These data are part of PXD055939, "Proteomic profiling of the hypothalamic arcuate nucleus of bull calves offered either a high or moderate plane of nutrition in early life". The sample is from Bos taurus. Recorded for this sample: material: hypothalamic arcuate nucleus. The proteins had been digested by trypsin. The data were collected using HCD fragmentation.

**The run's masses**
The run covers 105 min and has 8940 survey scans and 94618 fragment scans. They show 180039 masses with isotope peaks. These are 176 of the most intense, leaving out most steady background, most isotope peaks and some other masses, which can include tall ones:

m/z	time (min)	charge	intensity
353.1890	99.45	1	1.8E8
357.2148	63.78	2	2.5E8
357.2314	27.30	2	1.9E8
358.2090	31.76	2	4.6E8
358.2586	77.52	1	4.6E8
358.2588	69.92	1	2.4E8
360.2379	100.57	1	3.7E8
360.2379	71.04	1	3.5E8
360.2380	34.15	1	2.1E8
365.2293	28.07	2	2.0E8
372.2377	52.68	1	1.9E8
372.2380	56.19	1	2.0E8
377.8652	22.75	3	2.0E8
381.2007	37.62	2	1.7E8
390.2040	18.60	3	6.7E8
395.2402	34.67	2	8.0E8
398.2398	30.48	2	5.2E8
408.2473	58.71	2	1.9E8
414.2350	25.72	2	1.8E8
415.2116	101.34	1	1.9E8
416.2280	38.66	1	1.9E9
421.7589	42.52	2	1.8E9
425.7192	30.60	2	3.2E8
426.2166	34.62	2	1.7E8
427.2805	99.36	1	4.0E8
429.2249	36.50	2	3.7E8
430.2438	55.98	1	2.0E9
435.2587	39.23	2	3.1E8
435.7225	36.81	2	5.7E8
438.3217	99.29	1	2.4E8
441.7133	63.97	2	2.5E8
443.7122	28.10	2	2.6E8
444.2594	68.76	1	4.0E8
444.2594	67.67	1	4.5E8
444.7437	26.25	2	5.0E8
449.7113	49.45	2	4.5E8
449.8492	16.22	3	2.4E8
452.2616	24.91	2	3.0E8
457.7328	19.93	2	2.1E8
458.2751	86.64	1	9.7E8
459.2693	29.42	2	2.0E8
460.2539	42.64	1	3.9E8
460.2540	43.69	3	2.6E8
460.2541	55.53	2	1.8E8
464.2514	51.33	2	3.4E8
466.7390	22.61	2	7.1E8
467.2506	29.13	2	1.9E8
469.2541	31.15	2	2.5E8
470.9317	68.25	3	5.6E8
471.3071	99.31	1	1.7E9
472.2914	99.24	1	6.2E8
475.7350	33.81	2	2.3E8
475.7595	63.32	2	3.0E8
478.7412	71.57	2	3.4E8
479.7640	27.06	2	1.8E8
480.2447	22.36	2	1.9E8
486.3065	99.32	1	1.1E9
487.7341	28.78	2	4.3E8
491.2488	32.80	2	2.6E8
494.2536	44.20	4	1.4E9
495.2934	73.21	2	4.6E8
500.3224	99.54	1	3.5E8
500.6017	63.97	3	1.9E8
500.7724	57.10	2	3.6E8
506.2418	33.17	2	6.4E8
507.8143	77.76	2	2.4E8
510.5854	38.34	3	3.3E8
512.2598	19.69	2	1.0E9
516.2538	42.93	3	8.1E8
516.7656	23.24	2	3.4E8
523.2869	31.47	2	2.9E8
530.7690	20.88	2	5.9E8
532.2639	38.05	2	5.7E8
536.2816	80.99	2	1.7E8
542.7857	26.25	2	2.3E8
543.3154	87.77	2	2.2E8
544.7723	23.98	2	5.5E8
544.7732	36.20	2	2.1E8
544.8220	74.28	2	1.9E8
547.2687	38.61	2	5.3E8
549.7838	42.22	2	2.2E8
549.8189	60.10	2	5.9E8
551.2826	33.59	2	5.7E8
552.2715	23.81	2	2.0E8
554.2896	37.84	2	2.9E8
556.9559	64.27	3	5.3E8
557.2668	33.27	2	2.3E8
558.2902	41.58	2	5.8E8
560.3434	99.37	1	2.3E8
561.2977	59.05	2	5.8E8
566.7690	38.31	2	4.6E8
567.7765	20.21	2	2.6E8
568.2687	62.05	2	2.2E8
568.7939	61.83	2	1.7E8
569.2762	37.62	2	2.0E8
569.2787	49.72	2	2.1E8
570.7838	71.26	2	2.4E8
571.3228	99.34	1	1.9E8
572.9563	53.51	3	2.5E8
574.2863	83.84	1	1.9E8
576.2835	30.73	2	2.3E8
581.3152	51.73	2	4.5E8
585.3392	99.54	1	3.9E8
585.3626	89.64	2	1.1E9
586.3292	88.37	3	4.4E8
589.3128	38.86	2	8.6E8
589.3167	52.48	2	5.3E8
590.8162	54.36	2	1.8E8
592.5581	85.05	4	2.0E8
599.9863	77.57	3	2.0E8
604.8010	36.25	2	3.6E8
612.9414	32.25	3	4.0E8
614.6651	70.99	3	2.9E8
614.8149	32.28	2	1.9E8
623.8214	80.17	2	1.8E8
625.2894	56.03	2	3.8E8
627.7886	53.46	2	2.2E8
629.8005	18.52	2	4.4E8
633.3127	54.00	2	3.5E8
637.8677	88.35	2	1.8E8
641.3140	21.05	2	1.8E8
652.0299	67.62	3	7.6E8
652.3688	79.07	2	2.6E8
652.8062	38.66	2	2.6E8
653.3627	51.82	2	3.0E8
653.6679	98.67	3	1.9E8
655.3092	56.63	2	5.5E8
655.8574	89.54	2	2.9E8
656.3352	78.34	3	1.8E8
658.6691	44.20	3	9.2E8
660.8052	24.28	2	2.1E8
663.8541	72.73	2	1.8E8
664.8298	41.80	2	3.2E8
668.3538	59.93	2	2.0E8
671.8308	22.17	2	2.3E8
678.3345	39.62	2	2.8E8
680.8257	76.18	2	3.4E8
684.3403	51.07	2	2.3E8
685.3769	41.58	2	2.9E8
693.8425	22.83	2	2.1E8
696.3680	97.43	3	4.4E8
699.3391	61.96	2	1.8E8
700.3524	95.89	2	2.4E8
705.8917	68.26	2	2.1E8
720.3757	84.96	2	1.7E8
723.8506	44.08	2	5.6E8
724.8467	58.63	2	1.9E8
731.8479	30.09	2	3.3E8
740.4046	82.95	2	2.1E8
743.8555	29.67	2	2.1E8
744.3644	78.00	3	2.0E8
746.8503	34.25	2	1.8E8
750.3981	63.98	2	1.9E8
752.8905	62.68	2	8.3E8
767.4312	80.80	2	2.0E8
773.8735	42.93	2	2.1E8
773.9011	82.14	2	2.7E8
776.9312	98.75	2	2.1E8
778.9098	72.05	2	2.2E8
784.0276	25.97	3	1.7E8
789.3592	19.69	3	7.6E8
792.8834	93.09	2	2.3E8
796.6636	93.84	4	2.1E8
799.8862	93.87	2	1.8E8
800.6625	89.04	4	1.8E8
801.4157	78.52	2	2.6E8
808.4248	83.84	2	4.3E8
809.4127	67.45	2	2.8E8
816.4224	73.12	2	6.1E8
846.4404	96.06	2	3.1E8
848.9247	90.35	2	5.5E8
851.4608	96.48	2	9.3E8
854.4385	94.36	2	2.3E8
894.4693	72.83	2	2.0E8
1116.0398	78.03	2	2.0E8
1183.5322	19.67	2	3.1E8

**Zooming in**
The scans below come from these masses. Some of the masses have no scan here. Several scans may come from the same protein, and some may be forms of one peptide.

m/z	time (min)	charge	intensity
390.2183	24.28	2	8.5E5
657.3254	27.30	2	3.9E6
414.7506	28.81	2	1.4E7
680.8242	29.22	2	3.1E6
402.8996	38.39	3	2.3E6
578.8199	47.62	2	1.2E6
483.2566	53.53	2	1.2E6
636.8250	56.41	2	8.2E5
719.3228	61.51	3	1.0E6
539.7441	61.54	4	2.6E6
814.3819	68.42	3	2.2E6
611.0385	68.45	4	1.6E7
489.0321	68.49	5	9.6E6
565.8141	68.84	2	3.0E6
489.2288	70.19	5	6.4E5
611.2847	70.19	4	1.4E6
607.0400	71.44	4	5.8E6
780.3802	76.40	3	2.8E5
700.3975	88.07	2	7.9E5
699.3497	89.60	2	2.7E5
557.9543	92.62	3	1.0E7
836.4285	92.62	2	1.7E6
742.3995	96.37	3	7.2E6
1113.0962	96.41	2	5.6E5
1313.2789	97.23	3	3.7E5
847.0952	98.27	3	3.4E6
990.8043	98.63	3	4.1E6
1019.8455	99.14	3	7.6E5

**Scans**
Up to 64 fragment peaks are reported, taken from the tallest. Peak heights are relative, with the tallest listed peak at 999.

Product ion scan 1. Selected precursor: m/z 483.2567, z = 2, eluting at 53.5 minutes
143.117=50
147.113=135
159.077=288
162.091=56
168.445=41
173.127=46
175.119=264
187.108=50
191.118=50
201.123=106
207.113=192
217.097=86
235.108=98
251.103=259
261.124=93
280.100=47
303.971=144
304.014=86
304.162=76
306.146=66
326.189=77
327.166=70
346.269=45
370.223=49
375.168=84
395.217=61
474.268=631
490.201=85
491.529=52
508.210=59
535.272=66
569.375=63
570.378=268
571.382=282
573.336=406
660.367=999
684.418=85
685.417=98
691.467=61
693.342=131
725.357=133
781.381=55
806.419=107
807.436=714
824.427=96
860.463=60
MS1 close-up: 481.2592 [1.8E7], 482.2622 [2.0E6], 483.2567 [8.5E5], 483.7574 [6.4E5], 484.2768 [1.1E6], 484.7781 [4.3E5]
Shortlist:
* SAFSVGLER (99%)
Peak identities: b2 (159.077) | y1 (175.119) | internal-SV (187.108) | internal-FS-28 (207.113) | internal-FS-18 (217.097) | internal-FS (235.108) | y2 (304.162) | b3 (306.146) | b4-18 (375.168) | y7-18^2 (395.217) | y4 (474.268) | y5 (573.336) | y6 (660.367) | y7 (807.436) | y8-18 (860.463)

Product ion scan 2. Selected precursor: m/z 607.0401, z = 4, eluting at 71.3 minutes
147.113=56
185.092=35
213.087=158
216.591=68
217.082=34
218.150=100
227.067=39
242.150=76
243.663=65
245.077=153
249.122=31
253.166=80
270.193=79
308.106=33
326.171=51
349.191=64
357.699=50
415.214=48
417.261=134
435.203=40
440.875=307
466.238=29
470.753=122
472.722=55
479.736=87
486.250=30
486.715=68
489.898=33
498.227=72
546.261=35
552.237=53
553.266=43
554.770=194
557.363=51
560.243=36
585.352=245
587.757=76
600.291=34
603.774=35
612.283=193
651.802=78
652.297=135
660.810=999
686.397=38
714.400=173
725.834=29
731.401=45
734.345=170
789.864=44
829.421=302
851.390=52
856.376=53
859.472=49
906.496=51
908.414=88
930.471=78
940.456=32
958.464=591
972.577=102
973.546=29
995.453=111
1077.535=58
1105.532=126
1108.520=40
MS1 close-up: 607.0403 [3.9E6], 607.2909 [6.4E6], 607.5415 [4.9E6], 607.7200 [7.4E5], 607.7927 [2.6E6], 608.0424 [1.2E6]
Shortlist:
* LRFPAEDEFPDLSGHNNHMAK (99%)
Peak identities: y1 (147.113) | internal-PD-28 (185.092) | internal-PD (213.087) | internal-ED-28 (217.082) | y2 (218.150) | internal-ED-18 (227.067) | internal-ED (245.077) | b2-17 (253.166) | b2 (270.193) | internal-PDL (326.171) | y3 (349.191) | b6^2 (357.699) | b7^2 (415.214) | b3 (417.261) | y12^3 (440.875) | b8^2 (479.736) | y4 (486.250) | y13^3 (489.898) | y9^2 (498.227) | y10-17^2 (546.261) | b9^2 (553.266) | y10^2 (554.770) | b5 (585.352) | y5 (600.291) | y11-17^2 (603.774) | y11^2 (612.283) | y12-18^2 (651.802) | y12-17^2 (652.297) | y12^2 (660.810) | a6 (686.397) | b6 (714.400) | y13-17^2 (725.834) | y13^2 (734.345) | y14-18^2 (789.864) | b7 (829.421) | y7 (851.390) | y15^2 (856.376) | y8 (908.414) | a8 (930.471) | b8-18 (940.456) | b8 (958.464) | y9 (995.453) | a9 (1077.535) | b9 (1105.532)

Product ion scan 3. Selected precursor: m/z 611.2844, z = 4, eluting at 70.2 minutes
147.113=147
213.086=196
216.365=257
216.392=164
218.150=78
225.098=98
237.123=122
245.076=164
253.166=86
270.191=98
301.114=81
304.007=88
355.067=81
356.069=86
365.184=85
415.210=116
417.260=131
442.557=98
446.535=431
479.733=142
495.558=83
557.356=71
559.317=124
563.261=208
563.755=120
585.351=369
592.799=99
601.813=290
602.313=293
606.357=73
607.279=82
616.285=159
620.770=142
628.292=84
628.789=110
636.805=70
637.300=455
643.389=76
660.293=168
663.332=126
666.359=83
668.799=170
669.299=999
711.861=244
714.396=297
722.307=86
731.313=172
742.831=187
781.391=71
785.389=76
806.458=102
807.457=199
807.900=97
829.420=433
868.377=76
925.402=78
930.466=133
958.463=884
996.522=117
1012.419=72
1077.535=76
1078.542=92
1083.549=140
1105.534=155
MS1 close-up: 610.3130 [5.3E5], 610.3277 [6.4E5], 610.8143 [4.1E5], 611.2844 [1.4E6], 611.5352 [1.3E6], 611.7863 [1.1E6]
Compared with scan 2, the neutral mass is about 16.98 Da heavier. Shared peaks include that scan's b6, b7, b7^2, b8, b8^2, b9, y1 and y2. Moved by the same mass, divided by the ion's charge: that scan's y7 to 868.377, y8 to 925.402, y9 to 1012.419, y10^2 to 563.261, y11^2 to 620.770.
Shortlist:
* LRFPAEDEFPDLSGHN[Deamidated]NHM[Oxidation]AK (90%)
* LRFPAEDEFPDLSGHNN[Deamidated]HM[Oxidation]AK (5%)
Peak identities (top candidate): y1 (147.113) | internal-PD (213.086) | y2 (218.150) | internal-ED (245.076) | b2-17 (253.166) | b2 (270.191) | y3 (365.184) | b7^2 (415.210) | b3 (417.260) | y12^3 (446.535) | b8^2 (479.733) | y13^3 (495.558) | a5 (557.356) | y10^2 (563.261) | b5 (585.351) | b10-18^2 (592.799) | internal-PDLSGH (607.279) | y5 (616.285) | y11^2 (620.770) | y12-64^2 (637.300) | y12-18^2 (660.293) | y12^2 (669.299) | b6 (714.396) | y6 (731.313) | y13^2 (742.831) | b7 (829.420) | y7 (868.377) | y8 (925.402) | a8 (930.466) | b8 (958.463) | y9 (1012.419) | a9 (1077.535) | a9 iso1 (1078.542) | b9 (1105.534)

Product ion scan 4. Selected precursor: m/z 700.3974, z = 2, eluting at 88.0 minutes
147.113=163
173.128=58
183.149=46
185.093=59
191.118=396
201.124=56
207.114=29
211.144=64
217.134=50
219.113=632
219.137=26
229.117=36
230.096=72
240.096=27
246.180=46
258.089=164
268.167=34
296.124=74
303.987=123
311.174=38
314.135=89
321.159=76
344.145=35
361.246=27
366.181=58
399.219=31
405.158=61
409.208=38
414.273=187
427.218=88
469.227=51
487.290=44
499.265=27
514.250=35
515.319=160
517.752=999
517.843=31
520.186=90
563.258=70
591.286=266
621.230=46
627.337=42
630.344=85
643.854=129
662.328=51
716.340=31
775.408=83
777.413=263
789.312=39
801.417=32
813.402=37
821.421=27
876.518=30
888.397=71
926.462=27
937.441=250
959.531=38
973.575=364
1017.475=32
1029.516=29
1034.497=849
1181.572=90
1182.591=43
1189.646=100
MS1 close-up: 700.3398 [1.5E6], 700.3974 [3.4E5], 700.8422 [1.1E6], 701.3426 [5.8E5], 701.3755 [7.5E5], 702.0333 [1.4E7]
Shortlist:
* LPSEPGMTLLTIK (99%)
Peak identities: y1 (147.113) | a2 (183.149) | b2 (211.144) | y3 (361.246) | b4-18 (409.208) | b4 (427.218) | y9^2 (487.290) | y12^2 (643.854) | y8 (876.518) | b9 (926.462) | y9 (973.575) | y11 (1189.646)

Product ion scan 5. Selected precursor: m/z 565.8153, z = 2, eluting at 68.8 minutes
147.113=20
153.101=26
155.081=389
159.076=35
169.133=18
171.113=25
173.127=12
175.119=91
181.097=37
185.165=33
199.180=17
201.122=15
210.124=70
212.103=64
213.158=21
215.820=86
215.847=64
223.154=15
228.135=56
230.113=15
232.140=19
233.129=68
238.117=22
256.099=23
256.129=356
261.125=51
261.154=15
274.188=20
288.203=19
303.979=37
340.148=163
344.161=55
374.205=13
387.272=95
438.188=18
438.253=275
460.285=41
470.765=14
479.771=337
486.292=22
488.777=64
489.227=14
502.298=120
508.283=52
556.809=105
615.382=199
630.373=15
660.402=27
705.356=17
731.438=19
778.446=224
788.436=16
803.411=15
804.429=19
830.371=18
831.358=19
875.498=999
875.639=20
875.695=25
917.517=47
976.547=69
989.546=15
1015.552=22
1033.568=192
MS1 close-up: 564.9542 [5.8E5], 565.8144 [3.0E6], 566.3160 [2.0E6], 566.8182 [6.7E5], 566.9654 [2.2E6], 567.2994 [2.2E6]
Shortlist:
* PGTPYLDIVR (99%)
Peak identities: b2 (155.081) | internal-GT (159.076) | y1 (175.119) | internal-IV-28 (185.165) | internal-IV (213.158) | a3 (228.135) | internal-PY-28 (233.129) | b3-18 (238.117) | b3 (256.129) | internal-PY (261.125) | y2 (274.188) | internal-PYL (374.205) | y3 (387.272) | y7^2 (438.253) | y8-18^2 (479.771) | y8^2 (488.777) | y4 (502.298) | y9-18^2 (508.283) | prec-18^2 (556.809) | y5 (615.382) | y6 (778.446) | y7 (875.498) | y8 (976.547) | y9-18 (1015.552) | y9 (1033.568)

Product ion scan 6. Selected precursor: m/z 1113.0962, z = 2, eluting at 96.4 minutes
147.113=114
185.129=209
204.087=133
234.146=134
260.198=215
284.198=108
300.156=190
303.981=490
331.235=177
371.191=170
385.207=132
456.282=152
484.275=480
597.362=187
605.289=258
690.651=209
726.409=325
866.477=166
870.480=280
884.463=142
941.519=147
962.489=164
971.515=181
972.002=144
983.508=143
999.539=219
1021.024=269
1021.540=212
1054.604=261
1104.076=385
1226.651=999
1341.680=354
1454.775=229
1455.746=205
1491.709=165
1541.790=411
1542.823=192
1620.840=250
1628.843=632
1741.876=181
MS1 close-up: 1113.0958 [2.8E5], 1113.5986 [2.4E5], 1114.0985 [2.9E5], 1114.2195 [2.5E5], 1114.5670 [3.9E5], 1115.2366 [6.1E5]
Shortlist:
* LAVEALSSLDGDLAGRYYALK (99%)
Peak identities: y1 (147.113) | b2 (185.129) | y2 (260.198) | b3 (284.198) | internal-AVE (300.156) | y3 (331.235) | internal-AVEA (371.191) | a5 (456.282) | b5 (484.275) | b6 (597.362) | y7 (870.480) | y8 (941.519) | y18-18^2 (962.489) | y18^2 (971.515) | b19^2 (983.508) | b10 (999.539) | y19^2 (1021.024) | y9 (1054.604) | prec-18^2 (1104.076) | y11 (1226.651) | y12 (1341.680) | y13 (1454.775) | y14 (1541.790) | y15 (1628.843)

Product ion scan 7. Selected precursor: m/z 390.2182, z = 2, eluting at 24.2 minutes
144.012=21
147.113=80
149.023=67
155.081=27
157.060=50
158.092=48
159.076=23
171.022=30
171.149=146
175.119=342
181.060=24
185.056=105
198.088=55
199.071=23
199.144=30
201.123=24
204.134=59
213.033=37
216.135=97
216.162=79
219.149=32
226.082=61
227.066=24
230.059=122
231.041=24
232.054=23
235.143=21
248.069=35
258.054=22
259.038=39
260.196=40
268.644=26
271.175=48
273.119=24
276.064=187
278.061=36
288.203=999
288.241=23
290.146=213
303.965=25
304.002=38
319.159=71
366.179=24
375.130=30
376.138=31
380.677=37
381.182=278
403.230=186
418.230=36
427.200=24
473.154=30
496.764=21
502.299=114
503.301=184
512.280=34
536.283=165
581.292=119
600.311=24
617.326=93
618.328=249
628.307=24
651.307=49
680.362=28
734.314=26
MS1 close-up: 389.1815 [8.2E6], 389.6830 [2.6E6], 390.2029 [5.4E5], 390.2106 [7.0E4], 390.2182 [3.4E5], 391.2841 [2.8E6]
Shortlist:
* VVYVDGK (90%)
Peak identities: y1 (147.113) | a2 (171.149) | b2 (199.144) | y2 (204.134) | y3 (319.159) | y4 (418.230) | y5 (581.292) | y6 (680.362)

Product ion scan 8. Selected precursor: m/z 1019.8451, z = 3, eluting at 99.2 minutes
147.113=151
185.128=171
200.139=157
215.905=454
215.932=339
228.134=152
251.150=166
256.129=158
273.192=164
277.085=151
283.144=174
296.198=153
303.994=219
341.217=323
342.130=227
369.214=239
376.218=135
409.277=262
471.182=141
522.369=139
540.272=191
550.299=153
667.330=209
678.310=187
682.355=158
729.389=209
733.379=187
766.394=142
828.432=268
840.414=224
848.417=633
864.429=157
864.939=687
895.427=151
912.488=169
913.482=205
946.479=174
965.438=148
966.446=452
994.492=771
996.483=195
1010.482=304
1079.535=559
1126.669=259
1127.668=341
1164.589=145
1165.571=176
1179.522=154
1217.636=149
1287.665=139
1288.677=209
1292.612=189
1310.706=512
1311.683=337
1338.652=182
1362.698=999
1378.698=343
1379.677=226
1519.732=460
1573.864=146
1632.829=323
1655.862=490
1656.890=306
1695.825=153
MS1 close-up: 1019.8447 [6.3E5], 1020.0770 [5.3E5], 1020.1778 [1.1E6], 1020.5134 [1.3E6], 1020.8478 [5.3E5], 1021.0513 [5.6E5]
Shortlist:
* HLEGLSEEAIM[Oxidation]ELNLPTGIPMVYELDK (90%)
Peak identities: y1 (147.113) | b2 (251.150) | internal-PTG (256.129) | internal-LNL (341.217) | internal-LPTG (369.214) | b10^2 (540.272) | b5 (550.299) | y5 (667.330) | b12^2 (678.310) | y13-18^2 (729.389) | y6 (766.394) | b15^2 (848.417) | b9 (966.446) | y8 (994.492) | b10 (1079.535) | y10 (1164.589) | y12 (1362.698) | b15 (1695.825)

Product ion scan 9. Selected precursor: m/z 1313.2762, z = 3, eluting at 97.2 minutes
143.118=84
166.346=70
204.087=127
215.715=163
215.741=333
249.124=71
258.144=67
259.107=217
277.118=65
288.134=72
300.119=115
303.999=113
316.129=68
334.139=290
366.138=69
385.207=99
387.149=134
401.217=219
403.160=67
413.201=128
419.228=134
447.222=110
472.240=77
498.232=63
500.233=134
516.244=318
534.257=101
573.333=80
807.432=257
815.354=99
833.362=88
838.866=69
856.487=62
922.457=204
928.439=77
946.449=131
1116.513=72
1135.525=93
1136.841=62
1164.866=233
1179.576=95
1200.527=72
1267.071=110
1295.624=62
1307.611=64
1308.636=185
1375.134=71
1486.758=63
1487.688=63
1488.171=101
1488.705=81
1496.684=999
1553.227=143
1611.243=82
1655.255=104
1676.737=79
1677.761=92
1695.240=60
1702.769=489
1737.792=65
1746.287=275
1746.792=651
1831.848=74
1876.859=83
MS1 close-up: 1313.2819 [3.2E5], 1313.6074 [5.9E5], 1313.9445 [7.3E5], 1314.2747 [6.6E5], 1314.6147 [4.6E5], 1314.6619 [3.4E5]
Shortlist:
* EFGISPSDIPFSQGSGSRPDLSPSYEYDDFSPSITR (90%)
Peak identities: a2 (249.124) | internal-GIS (258.144) | b2-18 (259.107) | b2 (277.118) | internal-PSD (300.119) | b3-18 (316.129) | b3 (334.139) | internal-ISPS (385.207) | internal-SPSD (387.149) | internal-PSDI (413.201) | a4 (419.228) | b4 (447.222) | b5-18 (516.244) | b5 (534.257) | y5 (573.333) | y7 (807.432) | b8-18 (815.354) | b8 (833.362) | y14^2 (838.866) | y8 (922.457) | b9-18 (928.439) | b9 (946.449) | y23^2 (1267.071) | prec-17^3 (1307.611) | y27-18^2 (1487.688) | y27-17^2 (1488.171) | y27^2 (1496.684) | y28^2 (1553.227) | y14 (1676.737) | y31^2 (1702.769) | y32-17^2 (1737.792) | y32^2 (1746.287) | y32^2 iso1 (1746.792) | b34^2 (1831.848) | y16 (1876.859)

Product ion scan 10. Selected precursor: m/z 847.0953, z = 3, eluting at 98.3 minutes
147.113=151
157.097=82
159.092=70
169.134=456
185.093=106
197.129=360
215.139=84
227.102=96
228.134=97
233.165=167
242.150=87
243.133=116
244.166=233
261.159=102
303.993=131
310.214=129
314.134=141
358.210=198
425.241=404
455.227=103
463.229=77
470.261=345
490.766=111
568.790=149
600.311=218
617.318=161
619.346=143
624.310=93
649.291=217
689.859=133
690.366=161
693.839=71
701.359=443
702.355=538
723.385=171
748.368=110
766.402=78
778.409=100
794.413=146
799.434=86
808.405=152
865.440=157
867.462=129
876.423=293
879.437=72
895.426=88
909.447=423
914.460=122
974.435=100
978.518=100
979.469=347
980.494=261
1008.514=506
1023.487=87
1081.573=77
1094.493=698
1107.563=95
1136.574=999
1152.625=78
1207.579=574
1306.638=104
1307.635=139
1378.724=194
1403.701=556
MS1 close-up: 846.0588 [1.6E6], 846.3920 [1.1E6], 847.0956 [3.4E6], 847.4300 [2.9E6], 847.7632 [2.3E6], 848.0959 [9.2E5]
Shortlist:
* LFPHEVADVQPVLDMFTNQNPK (99%)
Peak identities: y1 (147.113) | internal-PV-28 (169.134) | internal-PV (197.129) | internal-VQ (228.134) | a2 (233.165) | y2 (244.166) | b2 (261.159) | internal-PVL (310.214) | b3 (358.210) | internal-PVLD (425.241) | b8^2 (455.227) | internal-PHEV (463.229) | b10^2 (568.790) | y5 (600.311) | b11^2 (617.318) | b5 (624.310) | internal-PHEVAD (649.291) | y12-17^2 (693.839) | y6 (701.359) | y12^2 (702.355) | b6 (723.385) | b7 (794.413) | b8 (909.447) | y8 (979.469) | b9 (1008.514) | y9 (1094.493) | b10 (1136.574) | y10 (1207.579) | y11 (1306.638) | y11 iso1 (1307.635) | y12 (1403.701)

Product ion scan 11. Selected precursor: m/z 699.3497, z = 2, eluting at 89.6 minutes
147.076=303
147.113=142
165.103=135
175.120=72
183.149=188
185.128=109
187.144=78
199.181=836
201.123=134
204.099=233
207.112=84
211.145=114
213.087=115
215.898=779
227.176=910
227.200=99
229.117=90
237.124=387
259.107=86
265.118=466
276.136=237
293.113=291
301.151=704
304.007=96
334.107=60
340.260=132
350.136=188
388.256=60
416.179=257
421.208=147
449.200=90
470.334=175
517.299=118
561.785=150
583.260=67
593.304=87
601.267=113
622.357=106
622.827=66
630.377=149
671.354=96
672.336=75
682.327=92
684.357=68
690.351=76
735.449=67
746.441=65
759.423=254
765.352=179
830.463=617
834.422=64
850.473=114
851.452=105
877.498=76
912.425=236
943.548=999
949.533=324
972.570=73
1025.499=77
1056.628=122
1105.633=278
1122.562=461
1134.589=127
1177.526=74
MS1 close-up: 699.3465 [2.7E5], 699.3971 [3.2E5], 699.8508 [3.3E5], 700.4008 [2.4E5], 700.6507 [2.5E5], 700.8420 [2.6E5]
Shortlist:
* FQPLFGDFAAER (90%)
Peak identities: y1 (175.120) | b2-17 (259.107) | b2 (276.136) | y10^2 (561.785) | y5 (593.304) | b6 (690.351) | y7 (765.352) | y8 (912.425) | y9 (1025.499) | y10 (1122.562)
Probable second peptide in the scan: YEGVVDIFQTVK, 2+, precursor 699.37. Ions: y1 (147.113) | b2 (293.113) | b3 (350.136) | y5 (622.357) | y7 (850.473) | y8 (949.533) | y10 (1105.633)

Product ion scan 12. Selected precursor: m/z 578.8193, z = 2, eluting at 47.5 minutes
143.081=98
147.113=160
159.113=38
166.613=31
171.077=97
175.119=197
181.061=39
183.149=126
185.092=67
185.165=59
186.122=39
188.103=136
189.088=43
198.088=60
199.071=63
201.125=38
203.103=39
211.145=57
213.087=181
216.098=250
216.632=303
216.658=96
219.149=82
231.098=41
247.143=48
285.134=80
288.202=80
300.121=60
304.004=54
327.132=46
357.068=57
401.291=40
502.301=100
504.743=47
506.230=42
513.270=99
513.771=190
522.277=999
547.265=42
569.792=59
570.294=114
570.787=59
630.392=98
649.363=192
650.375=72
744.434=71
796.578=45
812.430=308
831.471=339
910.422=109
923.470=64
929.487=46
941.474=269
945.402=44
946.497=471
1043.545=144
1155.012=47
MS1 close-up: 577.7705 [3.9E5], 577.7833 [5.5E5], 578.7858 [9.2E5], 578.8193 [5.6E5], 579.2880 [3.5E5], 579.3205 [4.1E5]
Shortlist:
* LPDSNQTLLR (99%)
Peak identities: y1 (175.119) | a2 (183.149) | internal-PD-28 (185.092) | b2 (211.145) | internal-PD (213.087) | y2 (288.202) | internal-PDS (300.121) | y3 (401.291) | y9-18^2 (513.270) | y9-17^2 (513.771) | y9^2 (522.277) | y5 (630.392) | y6 (744.434) | y7 (831.471) | y8 (946.497) | y9 (1043.545)
Probable second peptide in the scan: NTEYFNQLK, 2+, precursor 578.79. Ions: y1 (147.113) | b2 (216.098) | y4 (502.301) | y5 (649.363) | y6 (812.430) | y7 (941.474)

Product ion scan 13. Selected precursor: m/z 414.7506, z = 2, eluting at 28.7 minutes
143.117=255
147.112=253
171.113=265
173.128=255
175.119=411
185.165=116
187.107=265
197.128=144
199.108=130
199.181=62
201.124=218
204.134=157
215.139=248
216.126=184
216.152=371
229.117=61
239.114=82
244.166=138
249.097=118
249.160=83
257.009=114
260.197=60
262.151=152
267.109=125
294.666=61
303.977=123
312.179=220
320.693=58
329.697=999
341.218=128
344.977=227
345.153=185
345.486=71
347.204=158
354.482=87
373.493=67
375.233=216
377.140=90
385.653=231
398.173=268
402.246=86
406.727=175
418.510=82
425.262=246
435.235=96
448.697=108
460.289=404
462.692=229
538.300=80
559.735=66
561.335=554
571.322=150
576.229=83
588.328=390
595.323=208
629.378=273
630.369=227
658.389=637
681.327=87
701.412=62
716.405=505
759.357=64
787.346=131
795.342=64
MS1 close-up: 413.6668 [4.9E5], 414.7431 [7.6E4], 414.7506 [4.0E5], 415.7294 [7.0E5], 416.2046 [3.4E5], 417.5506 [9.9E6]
Shortlist:
* VAPTLTAR (80%)
Peak identities: a2 (143.117) | b2 (171.113) | y1 (175.119) | y6-18^2 (320.693) | y6^2 (329.697) | y3 (347.204) | y4 (460.289) | y5 (561.335) | y6 (658.389)

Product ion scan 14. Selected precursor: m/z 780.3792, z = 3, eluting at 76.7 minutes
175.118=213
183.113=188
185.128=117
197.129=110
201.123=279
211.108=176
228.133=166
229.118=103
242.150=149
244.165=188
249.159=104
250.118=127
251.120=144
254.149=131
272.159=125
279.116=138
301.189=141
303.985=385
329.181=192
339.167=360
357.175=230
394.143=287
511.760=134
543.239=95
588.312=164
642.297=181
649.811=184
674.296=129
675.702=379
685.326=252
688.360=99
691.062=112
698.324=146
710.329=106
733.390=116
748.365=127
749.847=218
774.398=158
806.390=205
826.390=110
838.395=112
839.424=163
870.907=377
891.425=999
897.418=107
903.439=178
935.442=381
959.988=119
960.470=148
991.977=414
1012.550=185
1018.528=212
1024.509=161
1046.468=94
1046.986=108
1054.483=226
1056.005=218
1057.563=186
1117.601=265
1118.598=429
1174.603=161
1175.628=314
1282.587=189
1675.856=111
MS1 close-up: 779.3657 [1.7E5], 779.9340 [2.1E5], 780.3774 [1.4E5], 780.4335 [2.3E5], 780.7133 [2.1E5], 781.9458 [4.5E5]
Shortlist:
* EVQLEELEAGRDLM[Oxidation]STEAFR (90%)
Peak identities: y1 (175.118) | a2 (201.123) | b2-18 (211.108) | b2 (229.118) | a3 (329.181) | b3-18 (339.167) | b3 (357.175) | y11^2 (649.811) | b12^2 (685.326) | b6-18 (710.329) | y13^2 (749.847) | y14^2 (806.390) | y15^2 (870.907) | y16-64^2 (903.439) | y16^2 (935.442) | y17^2 (991.977) | y18-18^2 (1046.986) | y18^2 (1056.005)

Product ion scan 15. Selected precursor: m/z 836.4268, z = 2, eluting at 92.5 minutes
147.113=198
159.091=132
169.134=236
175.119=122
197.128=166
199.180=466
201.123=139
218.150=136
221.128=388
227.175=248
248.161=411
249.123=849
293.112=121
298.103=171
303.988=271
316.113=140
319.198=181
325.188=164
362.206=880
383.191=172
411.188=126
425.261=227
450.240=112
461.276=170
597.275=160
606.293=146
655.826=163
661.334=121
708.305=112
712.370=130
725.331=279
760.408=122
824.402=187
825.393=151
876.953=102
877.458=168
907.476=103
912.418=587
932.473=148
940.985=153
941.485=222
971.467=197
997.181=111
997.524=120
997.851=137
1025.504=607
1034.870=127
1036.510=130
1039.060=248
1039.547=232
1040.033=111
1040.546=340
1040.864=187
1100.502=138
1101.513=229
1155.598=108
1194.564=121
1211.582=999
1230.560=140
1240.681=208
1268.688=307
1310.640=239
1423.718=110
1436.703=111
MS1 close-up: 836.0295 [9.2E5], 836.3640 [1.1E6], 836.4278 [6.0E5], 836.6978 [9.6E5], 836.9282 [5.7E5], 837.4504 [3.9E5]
Shortlist:
* TFLVWINEEDHLR (99%)
Peak identities: immonium W (159.091) | y1 (175.119) | a2 (221.128) | b2 (249.123) | b3 (362.206) | y3 (425.261) | b4 (461.276) | y9^2 (606.293) | y10^2 (655.826) | y11^2 (712.370) | y7 (912.418) | y8 (1025.504) | y9-17 (1194.564) | y9 (1211.582) | b10-17 (1230.560) | y10 (1310.640) | y11 (1423.718)

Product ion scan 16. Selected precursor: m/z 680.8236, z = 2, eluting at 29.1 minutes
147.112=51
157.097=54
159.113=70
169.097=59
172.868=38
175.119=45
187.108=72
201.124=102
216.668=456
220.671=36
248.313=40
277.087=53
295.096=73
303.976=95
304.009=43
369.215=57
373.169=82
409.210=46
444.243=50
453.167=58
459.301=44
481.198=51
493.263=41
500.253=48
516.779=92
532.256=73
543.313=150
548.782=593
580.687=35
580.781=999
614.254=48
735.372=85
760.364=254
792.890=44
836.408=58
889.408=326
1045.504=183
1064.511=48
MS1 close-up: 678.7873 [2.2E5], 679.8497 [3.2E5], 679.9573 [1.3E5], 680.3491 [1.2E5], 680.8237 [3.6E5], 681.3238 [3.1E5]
Shortlist:
* VSEGVEGC[Carbamidomethyl]PAVEK (99%)
Peak identities: y1 (147.112) | a2 (159.113) | b2-18 (169.097) | b2 (187.108) | b4 (373.169) | y5 (543.313) | y7 (760.364) | y8 (889.408) | y10 (1045.504)

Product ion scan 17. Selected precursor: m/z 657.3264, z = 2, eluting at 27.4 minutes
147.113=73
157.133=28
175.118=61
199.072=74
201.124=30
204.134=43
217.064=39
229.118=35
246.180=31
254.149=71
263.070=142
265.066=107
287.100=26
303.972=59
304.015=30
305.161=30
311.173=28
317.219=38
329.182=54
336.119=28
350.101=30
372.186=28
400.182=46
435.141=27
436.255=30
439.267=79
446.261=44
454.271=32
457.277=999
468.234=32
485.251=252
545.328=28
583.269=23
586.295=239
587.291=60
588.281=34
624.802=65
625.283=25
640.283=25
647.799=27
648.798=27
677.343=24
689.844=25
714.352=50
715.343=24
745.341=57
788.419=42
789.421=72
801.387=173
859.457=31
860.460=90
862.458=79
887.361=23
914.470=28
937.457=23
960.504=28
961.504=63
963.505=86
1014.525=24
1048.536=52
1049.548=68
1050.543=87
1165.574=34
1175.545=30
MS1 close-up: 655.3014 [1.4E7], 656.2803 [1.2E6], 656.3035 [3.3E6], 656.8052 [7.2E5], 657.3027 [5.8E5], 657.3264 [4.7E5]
Shortlist:
* LDGNLSQPGQER (99%)
Peak identities: y1 (175.118) | a2 (201.124) | b2 (229.118) | a4 (372.186) | b4 (400.182) | b6-17 (583.269) | y5 (586.295) | y6 (714.352) | y7 (801.387) | y8 (914.470)

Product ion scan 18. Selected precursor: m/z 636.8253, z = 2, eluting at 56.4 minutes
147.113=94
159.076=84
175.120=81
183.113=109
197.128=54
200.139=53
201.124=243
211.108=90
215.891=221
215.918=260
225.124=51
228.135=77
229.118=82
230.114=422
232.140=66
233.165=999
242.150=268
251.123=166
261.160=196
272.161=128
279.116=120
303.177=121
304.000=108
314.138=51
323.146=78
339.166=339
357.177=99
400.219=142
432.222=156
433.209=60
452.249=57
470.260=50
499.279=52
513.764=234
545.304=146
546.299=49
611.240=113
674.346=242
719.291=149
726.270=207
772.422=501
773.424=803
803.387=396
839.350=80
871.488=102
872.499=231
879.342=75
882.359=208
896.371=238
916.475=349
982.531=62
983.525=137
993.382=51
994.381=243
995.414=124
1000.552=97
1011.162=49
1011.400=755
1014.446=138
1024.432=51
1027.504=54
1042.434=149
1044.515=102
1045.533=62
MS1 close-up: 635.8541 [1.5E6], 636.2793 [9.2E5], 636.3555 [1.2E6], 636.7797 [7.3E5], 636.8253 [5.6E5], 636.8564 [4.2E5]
Relative to scan 14, this peptide measures about 1066.48 Da lighter. Recurring here: scan 14's b2, b3 and y1.
Shortlist:
* EVQLEELEAGR (99%)
Peak identities: y1 (175.120) | a2 (201.124) | b2-18 (211.108) | b2 (229.118) | y2 (232.140) | y3 (303.177) | b3-18 (339.166) | b3 (357.177) | y4 (432.222) | b4-18 (452.249) | b4 (470.260) | y9-18^2 (513.764) | y5 (545.304) | y6 (674.346) | y7 (803.387) | y8 (916.475) | y9-17 (1027.504)
Probable second peptide in the scan: SAIQVPTDLAQK, 2+, precursor 635.85. Ions: y1 (147.113) | b2 (159.076) | b3 (272.161) | b4 (400.219) | y7 (772.422) | y8 (871.488)

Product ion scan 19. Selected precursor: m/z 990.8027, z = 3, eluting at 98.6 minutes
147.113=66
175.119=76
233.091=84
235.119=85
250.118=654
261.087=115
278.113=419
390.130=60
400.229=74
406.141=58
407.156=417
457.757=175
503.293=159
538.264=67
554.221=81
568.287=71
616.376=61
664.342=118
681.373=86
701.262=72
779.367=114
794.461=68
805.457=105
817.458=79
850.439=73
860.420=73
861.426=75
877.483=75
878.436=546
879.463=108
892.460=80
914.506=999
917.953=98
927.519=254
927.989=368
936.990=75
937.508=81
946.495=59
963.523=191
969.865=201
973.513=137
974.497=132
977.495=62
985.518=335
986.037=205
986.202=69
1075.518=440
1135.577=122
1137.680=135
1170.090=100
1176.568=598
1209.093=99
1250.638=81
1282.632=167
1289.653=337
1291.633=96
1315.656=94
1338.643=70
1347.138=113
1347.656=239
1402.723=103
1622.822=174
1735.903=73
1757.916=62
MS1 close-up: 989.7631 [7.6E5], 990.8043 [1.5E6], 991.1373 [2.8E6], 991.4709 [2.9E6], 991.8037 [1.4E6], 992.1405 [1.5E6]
Shortlist:
* NYEFM[Oxidation]WNPHLGYILTC[Carbamidomethyl]PSN[Deamidated]LGTGLR (65%)
Peak identities: y1 (175.119) | internal-PH (235.119) | a2 (250.118) | b2-17 (261.087) | b2 (278.113) | b3-17 (390.130) | b3 (407.156) | y5 (503.293) | y10^2 (538.264) | b4 (554.221) | internal-PHLGY (568.287) | y6 (616.376) | internal-PHLGYI (681.373) | b5 (701.262) | y17-18^2 (927.989) | y17^2 (936.990) | y18^2 (985.518) | y10 (1075.518) | y20^2 (1135.577) | y11 (1176.568) | y21^2 (1209.093) | y22^2 (1282.632) | y12 (1289.653) | y23-17^2 (1338.643) | y23^2 (1347.138) | y13 (1402.723) | y15 (1622.822) | y16 (1735.903)

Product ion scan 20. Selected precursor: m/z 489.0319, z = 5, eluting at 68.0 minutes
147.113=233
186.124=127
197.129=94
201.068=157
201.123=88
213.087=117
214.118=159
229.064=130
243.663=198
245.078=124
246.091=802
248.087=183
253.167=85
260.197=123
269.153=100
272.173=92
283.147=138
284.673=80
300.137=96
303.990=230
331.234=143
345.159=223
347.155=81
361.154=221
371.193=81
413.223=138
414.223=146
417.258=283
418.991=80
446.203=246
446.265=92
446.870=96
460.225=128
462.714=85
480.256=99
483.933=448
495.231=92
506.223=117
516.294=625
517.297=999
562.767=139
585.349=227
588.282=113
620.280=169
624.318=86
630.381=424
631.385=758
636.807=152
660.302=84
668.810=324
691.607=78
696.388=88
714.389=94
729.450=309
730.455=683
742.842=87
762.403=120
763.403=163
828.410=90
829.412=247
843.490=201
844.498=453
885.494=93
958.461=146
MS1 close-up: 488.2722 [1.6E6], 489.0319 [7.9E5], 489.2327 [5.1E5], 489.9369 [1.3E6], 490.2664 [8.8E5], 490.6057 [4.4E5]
Against scan 3, this peptide measures about 0.99 Da lighter. Recurring here: scan 3's b3, b5, b6, b7, b8 and y1. Shifted by that mass, divided by the ion's charge: scan 3's y10^2 to 562.767, y11^2 to 620.280, y12^2 to 668.810, y12^3 to 446.203, y13^3 to 495.231.
Shortlist:
* LRFPAEDEFPDLSGHNNHM[Oxidation]AK (99%)
Peak identities: y1 (147.113) | y2-17 (201.123) | b2-17 (253.167) | y5-17^2 (300.137) | b3 (417.258) | y12^3 (446.203) | y8^2 (462.714) | y13^3 (495.231) | y9^2 (506.223) | y10^2 (562.767) | b5 (585.349) | y11-64^2 (588.282) | y11^2 (620.280) | y12-64^2 (636.807) | y12-17^2 (660.302) | y12^2 (668.810) | b6-18 (696.388) | b6 (714.389) | b7 (829.412) | b8 (958.461)
Probable second peptide in the scan: MNVLADALK, 2+, precursor 487.77. Ions: b2 (246.091) | y2 (260.197) | y3 (331.234) | b3 (345.159) | y5 (517.297) | y6 (630.381) | y7 (729.450) | y8 (843.490)

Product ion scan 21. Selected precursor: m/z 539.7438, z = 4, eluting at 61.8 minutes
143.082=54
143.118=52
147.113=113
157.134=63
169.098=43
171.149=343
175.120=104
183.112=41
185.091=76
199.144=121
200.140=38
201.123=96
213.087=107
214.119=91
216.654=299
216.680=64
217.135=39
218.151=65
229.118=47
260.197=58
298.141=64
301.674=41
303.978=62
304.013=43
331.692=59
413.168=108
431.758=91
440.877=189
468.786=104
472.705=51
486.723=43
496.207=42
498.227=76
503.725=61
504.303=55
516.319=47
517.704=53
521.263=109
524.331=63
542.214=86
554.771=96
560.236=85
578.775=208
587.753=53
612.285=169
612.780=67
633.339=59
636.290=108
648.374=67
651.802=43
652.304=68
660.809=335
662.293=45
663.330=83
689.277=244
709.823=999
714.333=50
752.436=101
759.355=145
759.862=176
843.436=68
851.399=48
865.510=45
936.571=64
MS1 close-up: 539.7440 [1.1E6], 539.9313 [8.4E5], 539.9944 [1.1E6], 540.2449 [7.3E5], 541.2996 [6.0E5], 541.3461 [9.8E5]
Relative to scan 2, the neutral mass is about 269.19 Da lighter. Shared peaks include that scan's y1, y2, y7, y9^2, y10^2, y11^2, y12^2 and y12^3. Shifted by that mass: that scan's b7 to 560.236 (b5 here), b8 to 689.277 (b6 here).
Shortlist:
* FPAEDEFPDLSGHNNHMAK (99%)
Peak identities: y1 (147.113) | y2-18 (200.140) | y2-17 (201.123) | a2 (217.135) | y2 (218.151) | internal-PAE (298.141) | internal-PAED (413.168) | y12^3 (440.877) | y9^2 (498.227) | internal-PAEDE (542.214) | y10^2 (554.771) | b5 (560.236) | y11^2 (612.285) | y12-18^2 (651.802) | y12-17^2 (652.304) | y12^2 (660.809) | b6 (689.277) | y6 (714.333) | y7 (851.399)

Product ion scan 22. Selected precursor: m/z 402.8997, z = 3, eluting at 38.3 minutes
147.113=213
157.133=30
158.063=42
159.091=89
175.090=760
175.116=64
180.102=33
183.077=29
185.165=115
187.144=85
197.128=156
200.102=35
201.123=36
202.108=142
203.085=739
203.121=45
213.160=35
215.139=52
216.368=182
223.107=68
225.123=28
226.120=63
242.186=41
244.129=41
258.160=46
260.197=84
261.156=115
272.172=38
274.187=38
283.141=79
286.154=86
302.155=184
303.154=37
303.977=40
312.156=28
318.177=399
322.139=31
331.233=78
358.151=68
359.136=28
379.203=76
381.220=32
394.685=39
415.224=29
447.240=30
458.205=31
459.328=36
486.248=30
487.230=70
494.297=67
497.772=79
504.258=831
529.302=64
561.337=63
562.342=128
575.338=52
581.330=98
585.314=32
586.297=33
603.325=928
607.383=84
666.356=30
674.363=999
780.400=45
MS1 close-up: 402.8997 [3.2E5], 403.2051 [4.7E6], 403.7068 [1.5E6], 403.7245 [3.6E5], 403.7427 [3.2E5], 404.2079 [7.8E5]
Shortlist:
* VLTLNHPDAVK (90%)
Peak identities: y1 (147.113) | a2 (185.165) | b2 (213.160) | y4-17 (415.224) | y8^2 (447.240) | y9^2 (497.772) | y5 (529.302) | y6 (666.356) | y7 (780.400)
Probable second peptide in the scan: MAVWGNK, 2+, precursor 403.20. Ions: b2 (203.085) | y2 (261.156) | b3 (302.155) | y3 (318.177) | y4 (504.258) | y5 (603.325) | y6 (674.363)

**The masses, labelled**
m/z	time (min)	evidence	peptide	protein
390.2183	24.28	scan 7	VVYVDGK	FAIM
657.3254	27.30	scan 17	LDGNLSQPGQER	TBCD
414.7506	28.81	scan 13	VAPTLTAR (uncertain)	UQCR10, if the peptide is right
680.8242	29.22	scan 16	VSEGVEGC[Carbamidomethyl]PAVEK	CLCC1
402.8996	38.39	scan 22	VLTLNHPDAVK	GGPS1
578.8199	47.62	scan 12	LPDSNQTLLR	TBCD
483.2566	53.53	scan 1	SAFSVGLER	ADIPOQ
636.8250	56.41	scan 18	EVQLEELEAGR	GALK1
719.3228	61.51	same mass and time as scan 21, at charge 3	FPAEDEFPDLSGHNNHMAK	CKB
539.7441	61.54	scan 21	FPAEDEFPDLSGHNNHMAK	CKB
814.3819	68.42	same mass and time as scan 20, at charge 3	LRFPAEDEFPDLSGHNNHM[Oxidation]AK	CKB
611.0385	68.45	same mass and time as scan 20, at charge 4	LRFPAEDEFPDLSGHNNHM[Oxidation]AK	CKB
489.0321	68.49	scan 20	LRFPAEDEFPDLSGHNNHM[Oxidation]AK	CKB
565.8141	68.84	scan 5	PGTPYLDIVR	ALAD
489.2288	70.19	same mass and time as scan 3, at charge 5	LRFPAEDEFPDLSGHN[Deamidated]NHM[Oxidation]AK (site uncertain)	CKB
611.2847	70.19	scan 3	LRFPAEDEFPDLSGHN[Deamidated]NHM[Oxidation]AK (site uncertain)	CKB
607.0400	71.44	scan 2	LRFPAEDEFPDLSGHNNHMAK	CKB
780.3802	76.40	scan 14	EVQLEELEAGRDLM[Oxidation]STEAFR	GALK1
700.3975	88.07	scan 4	LPSEPGMTLLTIK	AIDA
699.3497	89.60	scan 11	FQPLFGDFAAER	RRS1
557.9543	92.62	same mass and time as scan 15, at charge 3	TFLVWINEEDHLR	CKB
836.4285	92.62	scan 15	TFLVWINEEDHLR	CKB
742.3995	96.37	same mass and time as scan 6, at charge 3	LAVEALSSLDGDLAGRYYALK	CKB
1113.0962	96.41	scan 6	LAVEALSSLDGDLAGRYYALK	CKB
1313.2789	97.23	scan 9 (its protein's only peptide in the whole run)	EFGISPSDIPFSQGSGSRPDLSPSYEYDDFSPSITR	KIF2A (rests on one peptide)
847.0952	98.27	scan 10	LFPHEVADVQPVLDMFTNQNPK	TBCD
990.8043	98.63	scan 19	NYEFM[Oxidation]WNPHLGYILTC[Carbamidomethyl]PSN[Deamidated]LGTGLR (uncertain)	CKB, if the peptide is right
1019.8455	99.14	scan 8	HLEGLSEEAIM[Oxidation]ELNLPTGIPMVYELDK	PGAM1

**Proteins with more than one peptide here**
- Scans 2, 3, 6, 15, 20 and 21: 4 peptides of Creatine kinase B-type (CKB, Q5EA61). These scans cover residues 12-32, 157-177 and 224-236 of its 381 residues. Scan 19 may belong here too.
- Scans 10, 12 and 17: 3 peptides of Tubulin-specific chaperone D (TBCD, Q28205). These scans cover residues 129-150, 178-189 and 292-301 of its 1199 residues.
- Scans 14 and 18: 2 peptides of Galactokinase (GALK1, A6H768). These scans cover residues 257-276 of its 392 residues.